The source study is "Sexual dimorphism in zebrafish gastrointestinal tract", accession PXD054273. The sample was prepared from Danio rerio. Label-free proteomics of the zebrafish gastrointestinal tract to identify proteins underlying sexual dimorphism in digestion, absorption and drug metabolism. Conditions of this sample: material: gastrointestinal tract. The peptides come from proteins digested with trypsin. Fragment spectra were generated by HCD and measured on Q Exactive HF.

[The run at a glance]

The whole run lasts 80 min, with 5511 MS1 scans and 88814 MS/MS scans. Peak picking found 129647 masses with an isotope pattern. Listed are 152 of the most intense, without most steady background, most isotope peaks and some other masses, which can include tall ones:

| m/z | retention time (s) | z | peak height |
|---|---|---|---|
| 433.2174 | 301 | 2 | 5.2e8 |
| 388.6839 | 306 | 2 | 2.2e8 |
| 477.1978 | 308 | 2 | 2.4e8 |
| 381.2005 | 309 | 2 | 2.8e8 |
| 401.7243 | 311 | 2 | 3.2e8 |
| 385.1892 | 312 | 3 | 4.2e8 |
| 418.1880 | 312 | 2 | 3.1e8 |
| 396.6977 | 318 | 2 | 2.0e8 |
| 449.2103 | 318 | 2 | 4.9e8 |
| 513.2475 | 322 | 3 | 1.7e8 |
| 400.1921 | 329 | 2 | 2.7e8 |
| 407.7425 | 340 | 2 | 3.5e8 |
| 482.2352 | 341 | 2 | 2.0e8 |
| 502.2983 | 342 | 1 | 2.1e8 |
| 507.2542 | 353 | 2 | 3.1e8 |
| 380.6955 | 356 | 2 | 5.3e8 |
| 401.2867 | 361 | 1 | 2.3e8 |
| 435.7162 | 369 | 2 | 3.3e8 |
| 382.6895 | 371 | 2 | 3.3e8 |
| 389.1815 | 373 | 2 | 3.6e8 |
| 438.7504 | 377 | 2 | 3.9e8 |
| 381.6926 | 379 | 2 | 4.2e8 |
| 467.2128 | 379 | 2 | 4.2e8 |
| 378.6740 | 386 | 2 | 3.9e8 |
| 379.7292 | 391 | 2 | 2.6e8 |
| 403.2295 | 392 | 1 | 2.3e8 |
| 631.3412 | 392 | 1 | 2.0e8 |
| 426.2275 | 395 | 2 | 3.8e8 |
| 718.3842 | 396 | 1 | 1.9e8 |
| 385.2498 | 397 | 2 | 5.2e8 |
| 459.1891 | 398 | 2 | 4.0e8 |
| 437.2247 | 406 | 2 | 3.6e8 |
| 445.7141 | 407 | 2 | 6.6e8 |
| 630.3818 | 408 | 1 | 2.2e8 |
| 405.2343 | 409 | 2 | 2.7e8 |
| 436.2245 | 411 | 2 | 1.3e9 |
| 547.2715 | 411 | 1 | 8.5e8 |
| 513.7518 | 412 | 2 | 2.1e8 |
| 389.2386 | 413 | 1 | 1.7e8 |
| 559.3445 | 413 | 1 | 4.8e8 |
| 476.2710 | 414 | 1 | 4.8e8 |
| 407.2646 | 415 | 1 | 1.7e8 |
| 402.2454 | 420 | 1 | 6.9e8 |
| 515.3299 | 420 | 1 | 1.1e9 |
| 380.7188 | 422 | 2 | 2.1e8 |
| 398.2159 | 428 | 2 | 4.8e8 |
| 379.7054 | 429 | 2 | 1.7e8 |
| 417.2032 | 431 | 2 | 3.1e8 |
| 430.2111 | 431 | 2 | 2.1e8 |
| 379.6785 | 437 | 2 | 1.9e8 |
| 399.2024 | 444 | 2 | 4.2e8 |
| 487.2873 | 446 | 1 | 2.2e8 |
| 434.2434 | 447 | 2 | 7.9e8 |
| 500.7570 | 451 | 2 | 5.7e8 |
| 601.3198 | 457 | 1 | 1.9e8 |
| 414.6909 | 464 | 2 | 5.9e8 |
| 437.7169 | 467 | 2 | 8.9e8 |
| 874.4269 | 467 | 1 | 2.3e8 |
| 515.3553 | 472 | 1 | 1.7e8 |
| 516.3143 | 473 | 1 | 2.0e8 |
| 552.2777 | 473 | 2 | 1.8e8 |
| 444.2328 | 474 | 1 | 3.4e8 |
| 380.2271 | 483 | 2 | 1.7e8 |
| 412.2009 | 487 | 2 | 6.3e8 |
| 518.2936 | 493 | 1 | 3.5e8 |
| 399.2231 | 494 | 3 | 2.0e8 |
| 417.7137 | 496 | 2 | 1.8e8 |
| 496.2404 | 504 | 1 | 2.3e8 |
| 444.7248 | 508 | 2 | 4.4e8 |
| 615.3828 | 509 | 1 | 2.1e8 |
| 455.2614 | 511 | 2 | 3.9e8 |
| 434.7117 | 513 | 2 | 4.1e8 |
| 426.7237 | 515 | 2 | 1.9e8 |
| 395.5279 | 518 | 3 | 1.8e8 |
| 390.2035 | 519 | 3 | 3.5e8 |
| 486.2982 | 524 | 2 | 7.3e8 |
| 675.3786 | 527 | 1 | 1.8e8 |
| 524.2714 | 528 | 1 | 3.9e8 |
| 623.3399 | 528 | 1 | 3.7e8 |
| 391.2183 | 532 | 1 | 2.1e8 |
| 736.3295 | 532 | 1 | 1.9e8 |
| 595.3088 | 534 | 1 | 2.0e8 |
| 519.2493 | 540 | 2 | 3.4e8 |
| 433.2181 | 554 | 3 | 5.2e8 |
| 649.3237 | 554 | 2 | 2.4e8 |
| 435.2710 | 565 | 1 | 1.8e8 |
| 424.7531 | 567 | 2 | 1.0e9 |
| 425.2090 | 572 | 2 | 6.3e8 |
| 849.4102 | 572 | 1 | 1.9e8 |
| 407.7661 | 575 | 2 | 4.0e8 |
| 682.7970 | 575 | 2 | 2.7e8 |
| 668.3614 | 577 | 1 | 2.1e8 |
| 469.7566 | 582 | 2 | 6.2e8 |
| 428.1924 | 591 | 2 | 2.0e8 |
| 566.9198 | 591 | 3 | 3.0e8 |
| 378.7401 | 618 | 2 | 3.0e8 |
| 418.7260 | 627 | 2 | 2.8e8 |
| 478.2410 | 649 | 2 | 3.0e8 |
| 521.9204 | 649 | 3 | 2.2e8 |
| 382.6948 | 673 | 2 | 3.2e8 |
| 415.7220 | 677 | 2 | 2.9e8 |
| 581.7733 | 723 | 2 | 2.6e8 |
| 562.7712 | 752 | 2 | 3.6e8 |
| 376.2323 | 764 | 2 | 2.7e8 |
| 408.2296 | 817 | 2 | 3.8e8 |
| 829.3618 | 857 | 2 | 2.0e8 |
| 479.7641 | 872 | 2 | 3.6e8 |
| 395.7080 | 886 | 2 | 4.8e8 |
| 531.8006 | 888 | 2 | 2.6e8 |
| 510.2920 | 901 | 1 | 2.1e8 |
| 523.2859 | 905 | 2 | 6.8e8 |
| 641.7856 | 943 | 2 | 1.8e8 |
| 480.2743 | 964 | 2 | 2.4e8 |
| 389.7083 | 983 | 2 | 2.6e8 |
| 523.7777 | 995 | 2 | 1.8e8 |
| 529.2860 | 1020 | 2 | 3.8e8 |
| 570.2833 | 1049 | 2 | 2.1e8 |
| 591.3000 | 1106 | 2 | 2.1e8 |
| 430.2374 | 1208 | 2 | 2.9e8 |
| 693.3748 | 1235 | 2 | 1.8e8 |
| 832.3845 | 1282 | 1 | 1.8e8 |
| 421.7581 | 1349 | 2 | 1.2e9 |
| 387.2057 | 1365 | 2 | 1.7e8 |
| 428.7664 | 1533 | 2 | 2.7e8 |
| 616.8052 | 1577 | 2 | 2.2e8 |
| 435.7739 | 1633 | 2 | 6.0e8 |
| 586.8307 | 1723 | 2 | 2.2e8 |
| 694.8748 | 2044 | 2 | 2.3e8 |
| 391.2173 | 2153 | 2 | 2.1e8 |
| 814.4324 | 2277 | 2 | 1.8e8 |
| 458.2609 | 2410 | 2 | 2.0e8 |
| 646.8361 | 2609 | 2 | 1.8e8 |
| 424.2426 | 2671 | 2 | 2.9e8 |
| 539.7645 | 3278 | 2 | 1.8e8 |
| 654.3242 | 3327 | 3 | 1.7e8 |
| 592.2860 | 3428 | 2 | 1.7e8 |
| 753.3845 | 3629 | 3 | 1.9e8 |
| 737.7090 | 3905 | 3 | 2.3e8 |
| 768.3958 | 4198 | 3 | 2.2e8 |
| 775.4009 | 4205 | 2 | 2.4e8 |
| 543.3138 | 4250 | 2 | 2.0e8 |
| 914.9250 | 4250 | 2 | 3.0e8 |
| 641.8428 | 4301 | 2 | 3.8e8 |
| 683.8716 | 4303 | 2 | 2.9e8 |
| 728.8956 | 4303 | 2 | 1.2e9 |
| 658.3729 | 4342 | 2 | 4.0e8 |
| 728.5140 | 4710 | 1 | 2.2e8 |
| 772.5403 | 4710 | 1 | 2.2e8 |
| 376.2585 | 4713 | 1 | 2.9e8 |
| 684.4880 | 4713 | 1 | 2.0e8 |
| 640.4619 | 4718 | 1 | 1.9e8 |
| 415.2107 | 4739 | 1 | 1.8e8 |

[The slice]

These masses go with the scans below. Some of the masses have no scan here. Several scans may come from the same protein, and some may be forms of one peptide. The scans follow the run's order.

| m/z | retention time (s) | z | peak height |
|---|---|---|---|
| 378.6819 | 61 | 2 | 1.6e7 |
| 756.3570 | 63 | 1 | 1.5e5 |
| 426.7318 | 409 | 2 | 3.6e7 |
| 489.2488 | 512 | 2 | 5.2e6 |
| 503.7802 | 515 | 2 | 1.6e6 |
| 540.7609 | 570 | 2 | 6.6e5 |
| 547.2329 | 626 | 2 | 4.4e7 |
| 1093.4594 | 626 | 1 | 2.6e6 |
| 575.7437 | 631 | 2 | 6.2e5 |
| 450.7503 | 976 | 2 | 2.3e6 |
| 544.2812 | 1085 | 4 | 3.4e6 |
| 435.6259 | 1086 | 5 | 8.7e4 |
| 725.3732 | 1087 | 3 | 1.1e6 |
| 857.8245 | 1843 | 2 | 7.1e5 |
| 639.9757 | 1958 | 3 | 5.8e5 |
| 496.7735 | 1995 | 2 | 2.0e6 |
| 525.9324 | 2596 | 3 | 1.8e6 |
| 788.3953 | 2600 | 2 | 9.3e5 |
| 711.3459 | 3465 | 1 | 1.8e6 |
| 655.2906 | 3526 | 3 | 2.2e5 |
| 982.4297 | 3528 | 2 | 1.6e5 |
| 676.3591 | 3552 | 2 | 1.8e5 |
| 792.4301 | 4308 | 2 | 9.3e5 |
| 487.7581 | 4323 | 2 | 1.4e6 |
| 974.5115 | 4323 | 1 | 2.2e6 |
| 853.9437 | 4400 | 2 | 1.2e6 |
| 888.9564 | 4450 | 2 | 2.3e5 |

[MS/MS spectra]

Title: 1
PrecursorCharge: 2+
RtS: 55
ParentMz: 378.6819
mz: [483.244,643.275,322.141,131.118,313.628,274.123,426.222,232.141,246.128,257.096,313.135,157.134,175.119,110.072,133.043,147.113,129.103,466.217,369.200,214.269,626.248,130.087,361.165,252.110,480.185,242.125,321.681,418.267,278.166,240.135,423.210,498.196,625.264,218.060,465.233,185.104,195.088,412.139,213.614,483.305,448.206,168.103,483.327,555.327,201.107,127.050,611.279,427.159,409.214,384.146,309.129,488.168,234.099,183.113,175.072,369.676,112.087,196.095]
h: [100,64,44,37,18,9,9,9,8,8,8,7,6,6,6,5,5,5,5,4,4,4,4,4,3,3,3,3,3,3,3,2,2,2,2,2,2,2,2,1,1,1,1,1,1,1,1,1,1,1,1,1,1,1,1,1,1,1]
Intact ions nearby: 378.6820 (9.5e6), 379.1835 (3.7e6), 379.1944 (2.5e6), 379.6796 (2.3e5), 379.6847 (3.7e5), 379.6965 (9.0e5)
Rank 1: LC[Carbamidomethyl]GGHGR
Estimated confidence: confident
Alternative assignments: none
From: Integrin beta (itgb1b, Q3YAA0)
Peaks accounted for: 110.072 imm H | 112.087 imm R-NH3 | 133.043 imm C(cam) | 175.119 y1 | 195.088 int. GH | 213.614 y4²⁺ | 218.060 int. C[Carbamidomethyl]G | 232.141 y2 | 242.125 y5²⁺ | 246.128 a2 | 252.110 int. GGH | 274.123 b2 | 309.129 int. GGHG | 313.135 b3-H2O | 313.628 y6-NH3²⁺ | 322.141 y6²⁺ | 369.200 y3 | 369.676 precursor-H2O²⁺ | 412.139 int. C[Carbamidomethyl]GGH | 426.222 y4 | 466.217 y5-NH3 | 483.244 y5 | 626.248 y6-NH3 | 643.275 y6

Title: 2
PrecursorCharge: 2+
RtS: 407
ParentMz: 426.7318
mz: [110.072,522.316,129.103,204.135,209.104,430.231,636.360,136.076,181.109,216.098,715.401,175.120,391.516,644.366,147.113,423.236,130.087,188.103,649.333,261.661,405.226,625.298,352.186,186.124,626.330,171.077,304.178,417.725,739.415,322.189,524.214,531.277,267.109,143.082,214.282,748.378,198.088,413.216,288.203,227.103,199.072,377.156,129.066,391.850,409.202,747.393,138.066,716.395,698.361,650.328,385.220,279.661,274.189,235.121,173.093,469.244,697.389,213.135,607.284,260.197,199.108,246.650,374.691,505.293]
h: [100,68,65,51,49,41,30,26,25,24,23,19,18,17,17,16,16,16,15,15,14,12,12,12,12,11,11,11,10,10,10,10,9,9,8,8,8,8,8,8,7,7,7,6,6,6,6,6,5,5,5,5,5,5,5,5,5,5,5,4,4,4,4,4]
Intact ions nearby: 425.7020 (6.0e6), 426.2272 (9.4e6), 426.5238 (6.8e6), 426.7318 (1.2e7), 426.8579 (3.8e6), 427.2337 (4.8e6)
Rank 1: HALTPEGK
Estimated confidence: confident
Alternative assignments: none
From: Mitochondrial carnitine/acylcarnitine carrier protein (slc25a20, Q6P5K6)
Peaks accounted for: 110.072 imm H | 129.103 y1-H2O | 130.087 y1-NH3 | 147.113 y1 | 181.109 a2 | 186.124 y2-H2O | 199.108 int. TP | 204.135 y2 | 209.104 b2 | 227.103 int. PE | 304.178 b3-H2O | 322.189 b3 | 405.226 b4-H2O | 417.725 precursor-H2O²⁺ | 423.236 b4 | 430.231 y4 | 531.277 y5 | 644.366 y6 | 649.333 b6 | 697.389 y7-H2O | 715.401 y7

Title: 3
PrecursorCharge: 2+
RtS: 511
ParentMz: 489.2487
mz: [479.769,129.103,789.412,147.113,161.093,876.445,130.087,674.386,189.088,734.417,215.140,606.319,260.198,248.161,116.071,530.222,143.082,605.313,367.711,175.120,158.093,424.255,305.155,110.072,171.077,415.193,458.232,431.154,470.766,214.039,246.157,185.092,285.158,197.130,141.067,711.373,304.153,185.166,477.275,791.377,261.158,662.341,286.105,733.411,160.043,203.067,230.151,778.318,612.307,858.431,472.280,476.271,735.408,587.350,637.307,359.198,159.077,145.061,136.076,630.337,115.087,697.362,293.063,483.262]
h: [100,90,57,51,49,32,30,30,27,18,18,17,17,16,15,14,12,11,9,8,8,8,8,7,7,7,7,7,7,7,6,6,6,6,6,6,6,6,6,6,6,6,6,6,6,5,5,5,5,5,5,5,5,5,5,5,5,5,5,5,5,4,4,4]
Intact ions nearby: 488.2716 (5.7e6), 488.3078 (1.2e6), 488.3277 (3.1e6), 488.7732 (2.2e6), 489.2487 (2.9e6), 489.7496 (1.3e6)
Rank 1: TSDSNNVIK
Estimated confidence: confident
Alternative assignments: none
From: Integrin beta (itgb1b, Q3YAA0)
Peaks accounted for: 129.103 y1-H2O | 130.087 y1-NH3 | 147.113 y1 | 161.093 a2 | 171.077 b2-H2O | 189.088 b2 | 260.198 y2 | 286.105 b3-H2O | 415.193 int. SNNV | 431.154 int. DSNN | 587.350 y5 | 674.386 y6 | 789.412 y7 | 858.431 y8-H2O | 876.445 y8

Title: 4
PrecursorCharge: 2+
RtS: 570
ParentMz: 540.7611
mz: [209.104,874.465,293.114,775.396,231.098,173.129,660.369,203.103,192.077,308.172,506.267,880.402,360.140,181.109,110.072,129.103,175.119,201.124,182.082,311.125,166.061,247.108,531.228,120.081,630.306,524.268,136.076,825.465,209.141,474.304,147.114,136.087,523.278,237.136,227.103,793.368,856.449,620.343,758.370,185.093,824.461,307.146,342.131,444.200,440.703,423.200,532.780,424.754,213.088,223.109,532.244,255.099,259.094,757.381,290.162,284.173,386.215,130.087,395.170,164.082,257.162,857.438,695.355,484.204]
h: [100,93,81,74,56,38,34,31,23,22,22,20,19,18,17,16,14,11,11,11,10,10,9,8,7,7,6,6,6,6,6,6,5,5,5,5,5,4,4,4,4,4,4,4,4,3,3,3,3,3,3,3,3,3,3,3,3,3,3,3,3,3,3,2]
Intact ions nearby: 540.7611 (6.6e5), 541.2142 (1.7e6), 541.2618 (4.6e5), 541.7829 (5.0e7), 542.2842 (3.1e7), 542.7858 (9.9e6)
Rank 1: SISYVSHC[Carbamidomethyl]K
Estimated confidence: probable
Alternative assignments: none
From: Integrin beta (itgb1b, Q3YAA0)
Peaks accounted for: 110.072 imm H | 129.103 y1-H2O | 130.087 y1-NH3 | 136.076 imm Y | 147.114 y1 | 173.129 a2 | 201.124 b2 | 307.146 y2 | 440.703 y7²⁺ | 444.200 y3 | 531.228 y4 | 532.244 precursor-NH3²⁺ | 630.306 y5 | 793.368 y6 | 880.402 y7

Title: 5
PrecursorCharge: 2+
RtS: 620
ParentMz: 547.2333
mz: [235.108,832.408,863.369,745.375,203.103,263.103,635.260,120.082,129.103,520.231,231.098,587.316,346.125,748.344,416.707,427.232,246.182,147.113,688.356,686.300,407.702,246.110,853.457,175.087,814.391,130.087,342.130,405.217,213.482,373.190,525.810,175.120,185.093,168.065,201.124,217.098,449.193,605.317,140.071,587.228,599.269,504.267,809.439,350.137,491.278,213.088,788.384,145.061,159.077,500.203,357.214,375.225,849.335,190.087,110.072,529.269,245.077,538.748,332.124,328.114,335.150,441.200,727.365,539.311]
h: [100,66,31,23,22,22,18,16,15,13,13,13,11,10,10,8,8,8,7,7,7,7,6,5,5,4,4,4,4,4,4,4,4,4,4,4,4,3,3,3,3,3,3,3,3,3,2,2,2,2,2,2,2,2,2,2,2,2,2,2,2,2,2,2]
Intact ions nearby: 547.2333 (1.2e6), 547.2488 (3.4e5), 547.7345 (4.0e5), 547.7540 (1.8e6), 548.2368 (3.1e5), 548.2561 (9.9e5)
Rank 1: TEDLDANC[Carbamidomethyl]R
Estimated confidence: confident
Alternative assignments: none
From: Integrin beta (itgb1b, Q3YAA0)
Peaks accounted for: 175.120 y1 | 203.103 a2 | 213.088 b2-H2O | 231.098 b2 | 328.114 b3-H2O | 335.150 y2 | 346.125 b3 | 441.200 b4-H2O | 449.193 y3 | 520.231 y4 | 635.260 y5 | 748.344 y6 | 863.369 y7

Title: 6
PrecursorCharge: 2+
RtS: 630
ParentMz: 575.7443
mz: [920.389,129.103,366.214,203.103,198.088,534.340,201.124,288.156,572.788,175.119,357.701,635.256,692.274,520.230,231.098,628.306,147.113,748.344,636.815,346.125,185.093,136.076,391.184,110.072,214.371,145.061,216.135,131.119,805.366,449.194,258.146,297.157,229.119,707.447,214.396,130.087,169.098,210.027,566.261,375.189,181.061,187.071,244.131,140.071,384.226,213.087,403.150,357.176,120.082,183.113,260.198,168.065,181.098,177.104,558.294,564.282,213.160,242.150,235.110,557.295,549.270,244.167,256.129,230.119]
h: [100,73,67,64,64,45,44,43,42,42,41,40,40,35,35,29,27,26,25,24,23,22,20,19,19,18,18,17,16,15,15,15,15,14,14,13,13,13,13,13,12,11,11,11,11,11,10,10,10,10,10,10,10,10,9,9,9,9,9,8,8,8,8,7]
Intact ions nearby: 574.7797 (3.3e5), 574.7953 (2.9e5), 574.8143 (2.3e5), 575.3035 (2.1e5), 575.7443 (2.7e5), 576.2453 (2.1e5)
Rank 1: TEDLD[Carbamidomethyl]ANC[Carbamidomethyl]R
Estimated confidence: possible
Alternative assignments: TED[Carbamidomethyl]LDANC[Carbamidomethyl]R (unlikely)
The doubt is over which residue is modified.
From: Integrin beta (itgb1b, Q3YAA0), if the peptide is right
Peaks accounted for (top candidate): 175.119 y1 | 203.103 a2 | 213.087 b2-H2O | 231.098 b2 | 346.125 b3 | 357.176 int. LD[Carbamidomethyl]A | 449.194 y3 | 520.230 y4 | 692.274 y5 | 805.366 y6 | 920.389 y7

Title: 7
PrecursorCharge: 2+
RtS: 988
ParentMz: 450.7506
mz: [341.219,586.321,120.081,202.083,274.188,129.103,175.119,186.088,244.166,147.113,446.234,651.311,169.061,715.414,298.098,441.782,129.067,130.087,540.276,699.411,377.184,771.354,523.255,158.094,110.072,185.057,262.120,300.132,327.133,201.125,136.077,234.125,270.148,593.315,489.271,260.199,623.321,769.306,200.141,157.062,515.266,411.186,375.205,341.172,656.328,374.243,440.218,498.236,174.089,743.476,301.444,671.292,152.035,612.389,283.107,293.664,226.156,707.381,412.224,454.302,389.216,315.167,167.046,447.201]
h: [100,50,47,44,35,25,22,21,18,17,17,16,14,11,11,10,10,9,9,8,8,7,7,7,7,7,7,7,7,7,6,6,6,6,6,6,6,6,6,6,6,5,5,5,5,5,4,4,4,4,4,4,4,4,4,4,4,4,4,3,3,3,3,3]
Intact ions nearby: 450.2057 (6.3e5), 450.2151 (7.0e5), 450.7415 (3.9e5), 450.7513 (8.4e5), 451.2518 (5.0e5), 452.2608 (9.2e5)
Rank 1: GQNFIPPK
Estimated confidence: confident
Alternative assignments: none
From: Plasma membrane calcium-transporting ATPase 1 isoform X1 (atp2b1a, A0AC58J5Q6)
Peaks accounted for: 120.081 imm F | 129.103 y1-H2O | 130.087 y1-NH3 | 147.113 y1 | 158.094 a2 | 169.061 b2-NH3 | 186.088 b2 | 226.156 y2-H2O | 244.166 y2 | 283.107 b3-NH3 | 300.132 b3 | 341.219 y3 | 375.205 int. NFI | 447.201 b4 | 454.302 y4 | 715.414 y6

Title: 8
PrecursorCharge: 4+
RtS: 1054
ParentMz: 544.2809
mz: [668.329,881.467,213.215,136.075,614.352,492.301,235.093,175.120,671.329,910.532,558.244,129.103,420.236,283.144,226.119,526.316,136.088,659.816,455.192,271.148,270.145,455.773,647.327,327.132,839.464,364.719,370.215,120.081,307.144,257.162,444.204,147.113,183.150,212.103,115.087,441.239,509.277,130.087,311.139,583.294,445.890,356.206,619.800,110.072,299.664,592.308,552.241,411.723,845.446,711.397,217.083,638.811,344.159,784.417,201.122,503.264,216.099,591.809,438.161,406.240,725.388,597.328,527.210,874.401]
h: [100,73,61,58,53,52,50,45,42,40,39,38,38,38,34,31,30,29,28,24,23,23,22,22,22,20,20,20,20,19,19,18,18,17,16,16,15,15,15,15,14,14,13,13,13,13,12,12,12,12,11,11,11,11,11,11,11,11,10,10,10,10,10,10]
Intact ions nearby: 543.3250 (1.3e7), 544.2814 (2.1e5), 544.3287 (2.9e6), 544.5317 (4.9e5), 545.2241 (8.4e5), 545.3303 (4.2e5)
Rank 1: KKEDLPQPNDQPIINHC[Carbamidomethyl]K
Estimated confidence: confident
Alternative assignments: none
From: Integrin beta (itgb1b, Q3YAA0)
Peaks accounted for: 110.072 imm H | 129.103 b2²⁺ | 130.087 y1-NH3 | 147.113 y1 | 212.103 int. PN | 226.119 int. PQ | 307.144 y2 | 327.132 int. PND | 356.206 b6²⁺ | 411.723 b7-NH3²⁺ | 420.236 b7²⁺ | 441.239 y7²⁺ | 444.204 y3 | 445.890 y11³⁺ | 455.192 int. QPND | 552.241 int. PQPND | 558.244 y4 | 583.294 b10²⁺ | 597.328 b5-NH3 | 614.352 b5 | 619.800 y10²⁺ | 638.811 b11-NH3²⁺ | 647.327 b11²⁺ | 659.816 y11-NH3²⁺ | 668.329 y11²⁺ | 671.329 y5 | 711.397 b6 | 784.417 y6 | 839.464 b7 | 881.467 y7

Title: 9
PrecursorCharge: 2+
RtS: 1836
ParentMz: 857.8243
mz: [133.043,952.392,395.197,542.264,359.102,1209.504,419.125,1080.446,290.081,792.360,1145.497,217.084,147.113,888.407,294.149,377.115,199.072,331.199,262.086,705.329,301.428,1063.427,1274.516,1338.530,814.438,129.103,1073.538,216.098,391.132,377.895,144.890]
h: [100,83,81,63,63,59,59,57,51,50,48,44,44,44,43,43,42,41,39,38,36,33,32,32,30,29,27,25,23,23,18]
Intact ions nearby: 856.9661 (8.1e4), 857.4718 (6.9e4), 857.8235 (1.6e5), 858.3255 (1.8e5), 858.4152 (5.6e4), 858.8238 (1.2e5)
Rank 1: DTC[Carbamidomethyl]EEQC[Carbamidomethyl]SYFTM[Oxidation]K
Estimated confidence: confident
Alternative assignments: none
From: Integrin beta (itgb1b, Q3YAA0)
Peaks accounted for: 129.103 y1-H2O | 133.043 imm C(cam) | 147.113 y1 | 199.072 b2-H2O | 217.084 b2 | 262.086 int. TC[Carbamidomethyl] | 290.081 int. C[Carbamidomethyl]E | 294.149 y2 | 331.199 y3-CH4SO | 359.102 b3-H2O | 377.115 b3 | 395.197 y3 | 419.125 int. C[Carbamidomethyl]EE | 542.264 y4 | 705.329 y5 | 792.360 y6 | 952.392 y7 | 1063.427 y8-NH3 | 1080.446 y8 | 1145.497 y9-CH4SO | 1209.504 y9 | 1338.530 y10

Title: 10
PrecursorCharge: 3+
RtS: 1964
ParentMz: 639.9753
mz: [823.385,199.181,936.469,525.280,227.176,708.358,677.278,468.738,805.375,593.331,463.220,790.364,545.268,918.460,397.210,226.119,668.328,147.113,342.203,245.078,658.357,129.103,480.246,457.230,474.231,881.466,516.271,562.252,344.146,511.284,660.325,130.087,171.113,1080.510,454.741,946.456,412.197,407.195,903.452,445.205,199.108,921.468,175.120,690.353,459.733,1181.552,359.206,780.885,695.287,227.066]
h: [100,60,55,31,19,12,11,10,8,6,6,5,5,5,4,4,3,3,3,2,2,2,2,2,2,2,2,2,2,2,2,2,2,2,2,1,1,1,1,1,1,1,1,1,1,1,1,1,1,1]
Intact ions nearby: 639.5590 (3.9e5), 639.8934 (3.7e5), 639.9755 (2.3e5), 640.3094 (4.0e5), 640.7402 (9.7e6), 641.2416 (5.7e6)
Relative to scan 8, this peptide measures about 256.19 Da lighter. Shared peaks include scan 8's y1, y7 and y11²⁺.
Rank 1: EDLPQPNDQPIINHC[Carbamidomethyl]K
Estimated confidence: probable
Alternative assignments: none
From: Integrin beta (itgb1b, Q3YAA0)
Peaks accounted for: 129.103 y1-H2O | 130.087 y1-NH3 | 147.113 y1 | 227.066 b2-H2O | 245.078 b2 | 668.328 y11²⁺ | 780.885 y13²⁺ | 881.466 y7

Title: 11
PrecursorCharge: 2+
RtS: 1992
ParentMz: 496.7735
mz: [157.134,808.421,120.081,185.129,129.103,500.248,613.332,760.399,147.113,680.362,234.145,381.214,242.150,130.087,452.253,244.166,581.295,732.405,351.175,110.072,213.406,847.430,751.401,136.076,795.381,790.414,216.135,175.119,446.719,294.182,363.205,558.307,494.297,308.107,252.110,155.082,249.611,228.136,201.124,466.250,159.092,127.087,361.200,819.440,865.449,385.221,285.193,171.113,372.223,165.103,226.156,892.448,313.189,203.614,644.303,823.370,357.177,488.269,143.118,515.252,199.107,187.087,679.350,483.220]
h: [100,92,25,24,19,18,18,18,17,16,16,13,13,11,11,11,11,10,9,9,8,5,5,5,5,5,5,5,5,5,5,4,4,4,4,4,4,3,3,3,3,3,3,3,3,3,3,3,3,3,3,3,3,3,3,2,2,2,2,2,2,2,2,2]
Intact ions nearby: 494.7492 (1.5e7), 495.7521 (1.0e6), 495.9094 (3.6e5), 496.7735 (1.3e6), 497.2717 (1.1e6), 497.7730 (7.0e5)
Rank 1: AIGAVEASFK
Estimated confidence: confident
Alternative assignments: none
From: Pyruvate kinase PKM isoform X1 (pkma, A0AC58HSQ6)
Peaks accounted for: 120.081 imm F | 129.103 y1-H2O | 130.087 y1-NH3 | 143.118 int. IG-CO | 147.113 y1 | 157.134 a2 | 171.113 int. IG | 185.129 b2 | 228.136 int. GAV | 242.150 b3 | 285.193 a4 | 294.182 y2 | 313.189 b4 | 357.177 int. GAVE | 363.205 y3-H2O | 381.214 y3 | 452.253 y4 | 581.295 y5 | 680.362 y6 | 751.401 y7 | 790.414 y8-H2O | 808.421 y8

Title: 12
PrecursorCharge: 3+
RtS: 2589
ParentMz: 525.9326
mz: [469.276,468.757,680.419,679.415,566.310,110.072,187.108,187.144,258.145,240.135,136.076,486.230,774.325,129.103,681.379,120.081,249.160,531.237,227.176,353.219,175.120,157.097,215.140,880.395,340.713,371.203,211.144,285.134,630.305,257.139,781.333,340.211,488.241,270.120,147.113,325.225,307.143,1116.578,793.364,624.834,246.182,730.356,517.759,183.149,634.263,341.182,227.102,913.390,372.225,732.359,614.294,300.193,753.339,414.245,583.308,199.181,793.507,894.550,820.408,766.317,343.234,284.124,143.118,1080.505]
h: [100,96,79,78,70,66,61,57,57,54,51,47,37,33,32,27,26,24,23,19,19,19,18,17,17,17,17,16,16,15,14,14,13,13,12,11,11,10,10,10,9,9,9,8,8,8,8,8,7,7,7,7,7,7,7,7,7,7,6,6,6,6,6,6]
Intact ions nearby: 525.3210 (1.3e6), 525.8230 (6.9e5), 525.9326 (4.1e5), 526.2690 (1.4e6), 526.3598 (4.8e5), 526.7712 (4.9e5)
Relative to scan 4, this peptide measures about 495.27 Da heavier. The peaks in common include that scan's y1, y2, y4, y5, y6 and y7.
Rank 1: LPEGVSISYVSHC[Carbamidomethyl]K
Estimated confidence: confident
Alternative assignments: none
From: Integrin beta (itgb1b, Q3YAA0)
Peaks accounted for: 110.072 imm H | 129.103 y1-H2O | 136.076 imm Y | 147.113 y1 | 183.149 a2 | 211.144 b2 | 307.143 y2 | 488.241 y8-H2O²⁺ | 531.237 y4 | 583.308 b6 | 630.305 y5 | 793.364 y6 | 880.395 y7 | 1080.505 y9
Likely interfering peptide: GVTLPLPPAGK (2+, m/z 525.32): 157.097 b2 | 258.145 b3 | 372.225 y4 | 469.276 y5 | 679.415 y7

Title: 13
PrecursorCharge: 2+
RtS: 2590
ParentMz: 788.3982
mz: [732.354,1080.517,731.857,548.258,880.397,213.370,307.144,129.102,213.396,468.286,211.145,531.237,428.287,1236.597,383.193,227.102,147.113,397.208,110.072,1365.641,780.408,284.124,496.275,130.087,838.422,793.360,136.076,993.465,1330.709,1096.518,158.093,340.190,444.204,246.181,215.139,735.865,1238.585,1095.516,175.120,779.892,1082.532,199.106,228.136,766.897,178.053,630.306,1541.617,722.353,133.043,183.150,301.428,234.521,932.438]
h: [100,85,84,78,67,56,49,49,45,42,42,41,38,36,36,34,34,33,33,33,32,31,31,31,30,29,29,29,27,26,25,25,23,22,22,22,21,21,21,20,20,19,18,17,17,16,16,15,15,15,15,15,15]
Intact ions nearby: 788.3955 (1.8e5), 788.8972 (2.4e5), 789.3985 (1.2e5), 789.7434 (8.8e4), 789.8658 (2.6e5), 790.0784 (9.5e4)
Same neutral mass as scan 12, in a different charge state and at about the same time. Recurring here: scan 12's b2, y1, y2, y4, y5, y6, y7 and y9.
Rank 1: LPEGVSISYVSHC[Carbamidomethyl]K
Estimated confidence: confident
Alternative assignments: none
From: Integrin beta (itgb1b, Q3YAA0)
Peaks accounted for: 110.072 imm H | 129.102 y1-H2O | 130.087 y1-NH3 | 133.043 imm C(cam) | 136.076 imm Y | 147.113 y1 | 183.150 a2 | 199.106 int. PE-CO | 211.145 b2 | 227.102 int. PE | 284.124 int. PEG | 307.144 y2 | 340.190 b3 | 383.193 int. PEGV | 397.208 b4 | 444.204 y3 | 496.275 b5 | 531.237 y4 | 630.306 y5 | 731.857 y13²⁺ | 732.354 y13²⁺+i | 779.892 precursor-NH3²⁺ | 793.360 y6 | 880.397 y7 | 993.465 y8 | 1080.517 y9 | 1236.597 y11 | 1365.641 y12

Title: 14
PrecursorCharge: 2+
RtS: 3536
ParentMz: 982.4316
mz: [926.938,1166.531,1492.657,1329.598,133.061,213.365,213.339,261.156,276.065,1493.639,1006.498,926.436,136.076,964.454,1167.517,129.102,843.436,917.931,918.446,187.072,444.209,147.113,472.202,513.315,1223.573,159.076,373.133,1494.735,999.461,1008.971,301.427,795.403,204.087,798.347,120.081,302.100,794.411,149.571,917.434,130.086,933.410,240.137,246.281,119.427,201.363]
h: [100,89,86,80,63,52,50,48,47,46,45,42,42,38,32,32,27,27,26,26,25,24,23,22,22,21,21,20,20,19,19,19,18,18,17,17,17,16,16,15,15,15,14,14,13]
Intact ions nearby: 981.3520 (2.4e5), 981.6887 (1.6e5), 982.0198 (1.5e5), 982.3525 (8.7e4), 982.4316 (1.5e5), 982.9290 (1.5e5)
Rank 1: ADEGVYYC[Carbamidomethyl]YSENPLGAR
Estimated confidence: confident
Alternative assignments: none
From: V-set and immunoglobulin domain-containing protein 10 (vsig10, B0CLX4)
Peaks accounted for: 136.076 imm Y | 159.076 a2 | 187.072 b2 | 302.100 int. DEG | 373.133 b4 | 444.209 a5 | 472.202 b5 | 513.315 y5 | 843.436 y8 | 1006.498 y9 | 1166.531 y10 | 1329.598 y11 | 1492.657 y12

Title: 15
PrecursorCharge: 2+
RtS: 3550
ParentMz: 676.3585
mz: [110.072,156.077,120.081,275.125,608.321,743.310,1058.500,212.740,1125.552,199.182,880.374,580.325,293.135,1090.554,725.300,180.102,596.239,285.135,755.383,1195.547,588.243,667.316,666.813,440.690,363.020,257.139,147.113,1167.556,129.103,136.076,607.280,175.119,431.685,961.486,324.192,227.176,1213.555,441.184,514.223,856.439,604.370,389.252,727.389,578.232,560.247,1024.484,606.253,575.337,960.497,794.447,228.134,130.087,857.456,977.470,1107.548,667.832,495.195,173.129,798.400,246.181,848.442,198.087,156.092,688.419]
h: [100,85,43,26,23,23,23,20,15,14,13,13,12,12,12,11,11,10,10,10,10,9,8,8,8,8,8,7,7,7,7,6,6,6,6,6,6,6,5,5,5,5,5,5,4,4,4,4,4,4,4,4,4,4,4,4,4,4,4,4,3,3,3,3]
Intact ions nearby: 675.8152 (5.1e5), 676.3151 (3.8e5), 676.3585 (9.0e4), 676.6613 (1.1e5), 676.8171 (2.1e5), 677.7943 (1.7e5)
Rank 1: ILTDDNFSSIVK
Estimated confidence: likely
Alternative assignments: none
From: Plasma membrane calcium-transporting ATPase 1 isoform X1 (atp2b1a, A0AC58J5Q6), if the peptide is right
Peaks accounted for: 120.081 imm F | 129.103 y1-H2O | 130.087 y1-NH3 | 147.113 y1 | 199.182 a2 | 227.176 b2 | 246.181 y2 | 667.832 precursor-NH3²⁺ | 794.447 y7 | 1024.484 y9 | 1107.548 y10-H2O | 1125.552 y10

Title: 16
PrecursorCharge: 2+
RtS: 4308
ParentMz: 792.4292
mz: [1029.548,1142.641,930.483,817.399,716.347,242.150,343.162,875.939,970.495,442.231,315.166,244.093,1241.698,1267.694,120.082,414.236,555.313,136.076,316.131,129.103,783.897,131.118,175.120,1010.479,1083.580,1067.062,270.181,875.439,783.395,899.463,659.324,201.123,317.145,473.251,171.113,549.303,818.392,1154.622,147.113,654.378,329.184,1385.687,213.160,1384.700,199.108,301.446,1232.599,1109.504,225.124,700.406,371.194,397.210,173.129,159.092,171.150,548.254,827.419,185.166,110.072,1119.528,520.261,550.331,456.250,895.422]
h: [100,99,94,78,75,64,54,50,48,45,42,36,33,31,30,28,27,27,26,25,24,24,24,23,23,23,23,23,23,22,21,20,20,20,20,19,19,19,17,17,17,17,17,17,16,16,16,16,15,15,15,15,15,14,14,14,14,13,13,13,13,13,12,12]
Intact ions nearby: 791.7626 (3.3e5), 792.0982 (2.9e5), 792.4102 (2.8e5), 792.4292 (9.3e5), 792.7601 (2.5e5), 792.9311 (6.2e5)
Rank 1: AGDVVIVLTGWRPGSG
Estimated confidence: confident
Alternative assignments: none
From: Pyruvate kinase PKM isoform X1 (pkma, A0AC58HSQ6)
Peaks accounted for: 159.092 imm W | 185.166 int. VI-CO | 213.160 int. VI | 244.093 b3 | 315.166 a4 | 317.145 y4 | 343.162 b4 | 371.194 int. GDVV | 414.236 a5 | 442.231 b5 | 473.251 y5 | 555.313 b6 | 654.378 b7 | 659.324 y6 | 716.347 y7 | 817.399 y8 | 930.483 y9 | 1029.548 y10 | 1142.641 y11 | 1241.698 y12 | 1267.694 b12

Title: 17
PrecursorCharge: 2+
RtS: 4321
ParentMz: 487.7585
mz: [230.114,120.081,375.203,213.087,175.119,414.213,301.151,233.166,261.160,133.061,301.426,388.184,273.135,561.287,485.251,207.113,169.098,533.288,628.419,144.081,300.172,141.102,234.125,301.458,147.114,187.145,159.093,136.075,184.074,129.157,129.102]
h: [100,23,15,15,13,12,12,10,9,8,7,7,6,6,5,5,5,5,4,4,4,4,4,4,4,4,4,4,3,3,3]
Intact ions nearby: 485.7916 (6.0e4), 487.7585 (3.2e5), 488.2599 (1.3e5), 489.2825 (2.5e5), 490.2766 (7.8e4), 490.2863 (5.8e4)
Rank 1: FLNWIAPN
Estimated confidence: confident
Alternative assignments: none
From: Mitochondrial carnitine/acylcarnitine carrier protein (slc25a20, Q6P5K6)
Peaks accounted for: 120.081 imm F | 133.061 y1 | 141.102 int. AP-CO | 159.093 imm W | 169.098 int. AP | 213.087 y2-NH3 | 230.114 y2 | 233.166 a2 | 261.160 b2 | 300.172 int. WI | 301.151 y3 | 375.203 b3 | 414.213 int. LNW | 485.251 int. NWIA | 533.288 a4 | 561.287 b4

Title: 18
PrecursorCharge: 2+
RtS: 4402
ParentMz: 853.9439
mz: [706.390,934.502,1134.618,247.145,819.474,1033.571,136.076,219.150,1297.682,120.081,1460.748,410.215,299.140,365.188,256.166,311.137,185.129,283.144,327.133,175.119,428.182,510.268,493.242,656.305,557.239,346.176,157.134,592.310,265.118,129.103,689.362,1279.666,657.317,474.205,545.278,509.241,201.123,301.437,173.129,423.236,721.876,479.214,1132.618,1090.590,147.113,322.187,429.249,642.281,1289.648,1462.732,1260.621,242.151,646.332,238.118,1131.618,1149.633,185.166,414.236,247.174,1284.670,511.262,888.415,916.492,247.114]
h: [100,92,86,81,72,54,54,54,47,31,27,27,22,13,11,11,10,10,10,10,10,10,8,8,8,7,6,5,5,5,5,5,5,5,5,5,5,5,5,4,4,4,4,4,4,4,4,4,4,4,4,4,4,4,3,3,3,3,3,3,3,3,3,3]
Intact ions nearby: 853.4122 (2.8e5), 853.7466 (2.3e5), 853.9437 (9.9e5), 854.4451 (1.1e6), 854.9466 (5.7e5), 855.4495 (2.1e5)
Rank 1: VFYYTVDLPVSTFR
Estimated confidence: confident
Alternative assignments: none
From: NADH dehydrogenase [ubiquinone] 1 beta subcomplex subunit 10 (ndufb10, Q6PC16)
Peaks accounted for: 120.081 imm F | 136.076 imm Y | 173.129 int. TV-CO | 175.119 y1 | 201.123 int. TV | 219.150 a2 | 247.145 b2 | 265.118 int. YT | 283.144 int. FY-CO | 299.140 int. YY-CO | 311.137 int. FY | 322.187 y2 | 327.133 int. YY | 423.236 y3 | 428.182 int. YYT | 474.205 int. FYY | 479.214 int. YTVD | 493.242 y4-NH3 | 510.268 y4 | 592.310 y5-NH3 | 656.305 b5-H2O | 689.362 y6-NH3 | 706.390 y6 | 721.876 y12-H2O²⁺ | 819.474 y7 | 888.415 b7 | 916.492 y8-H2O | 934.502 y8 | 1033.571 y9 | 1134.618 y10 | 1279.666 y11-H2O | 1297.682 y11 | 1460.748 y12

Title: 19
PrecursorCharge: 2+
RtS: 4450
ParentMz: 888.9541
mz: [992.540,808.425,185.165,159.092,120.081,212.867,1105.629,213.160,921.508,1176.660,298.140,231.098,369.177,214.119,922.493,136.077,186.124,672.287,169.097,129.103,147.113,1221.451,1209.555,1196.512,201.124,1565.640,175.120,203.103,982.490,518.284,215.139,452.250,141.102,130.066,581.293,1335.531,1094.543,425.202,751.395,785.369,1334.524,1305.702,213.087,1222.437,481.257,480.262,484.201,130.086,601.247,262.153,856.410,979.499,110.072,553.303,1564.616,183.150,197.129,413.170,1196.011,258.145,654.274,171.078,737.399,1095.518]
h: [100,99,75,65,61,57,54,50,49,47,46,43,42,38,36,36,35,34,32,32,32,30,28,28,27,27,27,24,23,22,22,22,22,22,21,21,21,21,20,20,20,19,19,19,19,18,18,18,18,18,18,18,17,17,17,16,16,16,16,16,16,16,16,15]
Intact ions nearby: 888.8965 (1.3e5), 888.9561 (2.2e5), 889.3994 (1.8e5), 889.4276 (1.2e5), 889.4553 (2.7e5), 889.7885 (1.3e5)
Relative to scan 11, this peptide measures about 784.36 Da heavier. Shared peaks include that scan's y1, y4, y5, y7 and y8.
Rank 1: STDPAEAIAIGAVEASFK
Estimated confidence: confident
Alternative assignments: none
From: Pyruvate kinase PKM isoform X1 (pkma, A0AC58HSQ6)
Peaks accounted for: 120.081 imm F | 129.103 y1-H2O | 130.086 y1-NH3 | 147.113 y1 | 171.078 b2-H2O | 298.140 int. PAE | 369.177 int. PAEA | 413.170 int. DPAE | 452.250 y4 | 581.293 y5 | 601.247 b6 | 654.274 b7-H2O | 672.287 b7 | 737.399 y15²⁺ | 751.395 y7 | 785.369 b8 | 808.425 y8 | 856.410 b9 | 921.508 y9 | 992.540 y10 | 1105.629 y11 | 1176.660 y12 | 1305.702 y13

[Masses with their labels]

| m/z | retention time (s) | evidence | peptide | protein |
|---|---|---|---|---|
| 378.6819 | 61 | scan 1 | LC[Carbamidomethyl]GGHGR | itgb1b |
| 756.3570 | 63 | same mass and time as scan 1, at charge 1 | LC[Carbamidomethyl]GGHGR | itgb1b |
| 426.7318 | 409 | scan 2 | HALTPEGK | slc25a20 |
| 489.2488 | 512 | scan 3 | TSDSNNVIK | itgb1b |
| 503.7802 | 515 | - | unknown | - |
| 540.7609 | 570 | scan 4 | SISYVSHC[Carbamidomethyl]K | itgb1b |
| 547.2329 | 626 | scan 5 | TEDLDANC[Carbamidomethyl]R | itgb1b |
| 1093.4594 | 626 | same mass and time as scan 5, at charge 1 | TEDLDANC[Carbamidomethyl]R | itgb1b |
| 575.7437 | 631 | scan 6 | TEDLD[Carbamidomethyl]ANC[Carbamidomethyl]R (only a guess) | itgb1b, if the peptide is right |
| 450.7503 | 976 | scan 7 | GQNFIPPK | atp2b1a |
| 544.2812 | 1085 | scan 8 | KKEDLPQPNDQPIINHC[Carbamidomethyl]K | itgb1b |
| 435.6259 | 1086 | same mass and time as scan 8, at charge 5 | KKEDLPQPNDQPIINHC[Carbamidomethyl]K | itgb1b |
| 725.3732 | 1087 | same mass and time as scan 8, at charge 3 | KKEDLPQPNDQPIINHC[Carbamidomethyl]K | itgb1b |
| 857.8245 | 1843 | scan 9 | DTC[Carbamidomethyl]EEQC[Carbamidomethyl]SYFTM[Oxidation]K | itgb1b |
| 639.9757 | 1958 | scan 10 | EDLPQPNDQPIINHC[Carbamidomethyl]K | itgb1b |
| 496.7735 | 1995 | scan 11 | AIGAVEASFK | pkma |
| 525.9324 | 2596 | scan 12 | LPEGVSISYVSHC[Carbamidomethyl]K | itgb1b |
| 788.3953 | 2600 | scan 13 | LPEGVSISYVSHC[Carbamidomethyl]K | itgb1b |
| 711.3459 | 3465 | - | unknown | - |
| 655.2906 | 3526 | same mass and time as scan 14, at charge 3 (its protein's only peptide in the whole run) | ADEGVYYC[Carbamidomethyl]YSENPLGAR | vsig10 (rests on one peptide) |
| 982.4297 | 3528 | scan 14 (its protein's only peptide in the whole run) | ADEGVYYC[Carbamidomethyl]YSENPLGAR | vsig10 (rests on one peptide) |
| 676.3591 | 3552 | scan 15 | ILTDDNFSSIVK (uncertain) | atp2b1a, if the peptide is right |
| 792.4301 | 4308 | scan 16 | AGDVVIVLTGWRPGSG | pkma |
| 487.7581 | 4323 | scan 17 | FLNWIAPN | slc25a20 |
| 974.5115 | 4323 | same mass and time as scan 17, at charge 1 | FLNWIAPN | slc25a20 |
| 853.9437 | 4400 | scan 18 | VFYYTVDLPVSTFR | ndufb10 |
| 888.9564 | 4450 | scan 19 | STDPAEAIAIGAVEASFK | pkma |

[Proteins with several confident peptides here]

- Scans 1, 3, 4, 5, 8, 9, 10, 12 and 13: 8 peptides of Integrin beta (itgb1b, Q3YAA0). These scans cover residues 357-365, 385-398, 506-514, 564-570, 656-668 and 672-689 of its 795 residues. Scan 6 may belong here too.
- Scans 2 and 17: 2 peptides of Mitochondrial carnitine/acylcarnitine carrier protein (slc25a20, Q6P5K6). These scans cover residues 194-201 and 292-299 of its 300 residues.
- Scans 11, 16 and 19: 3 peptides of Pyruvate kinase PKM isoform X1 (pkma, A0AC58HSQ6). These scans cover residues 429-446 and 529-544 of its 555 residues.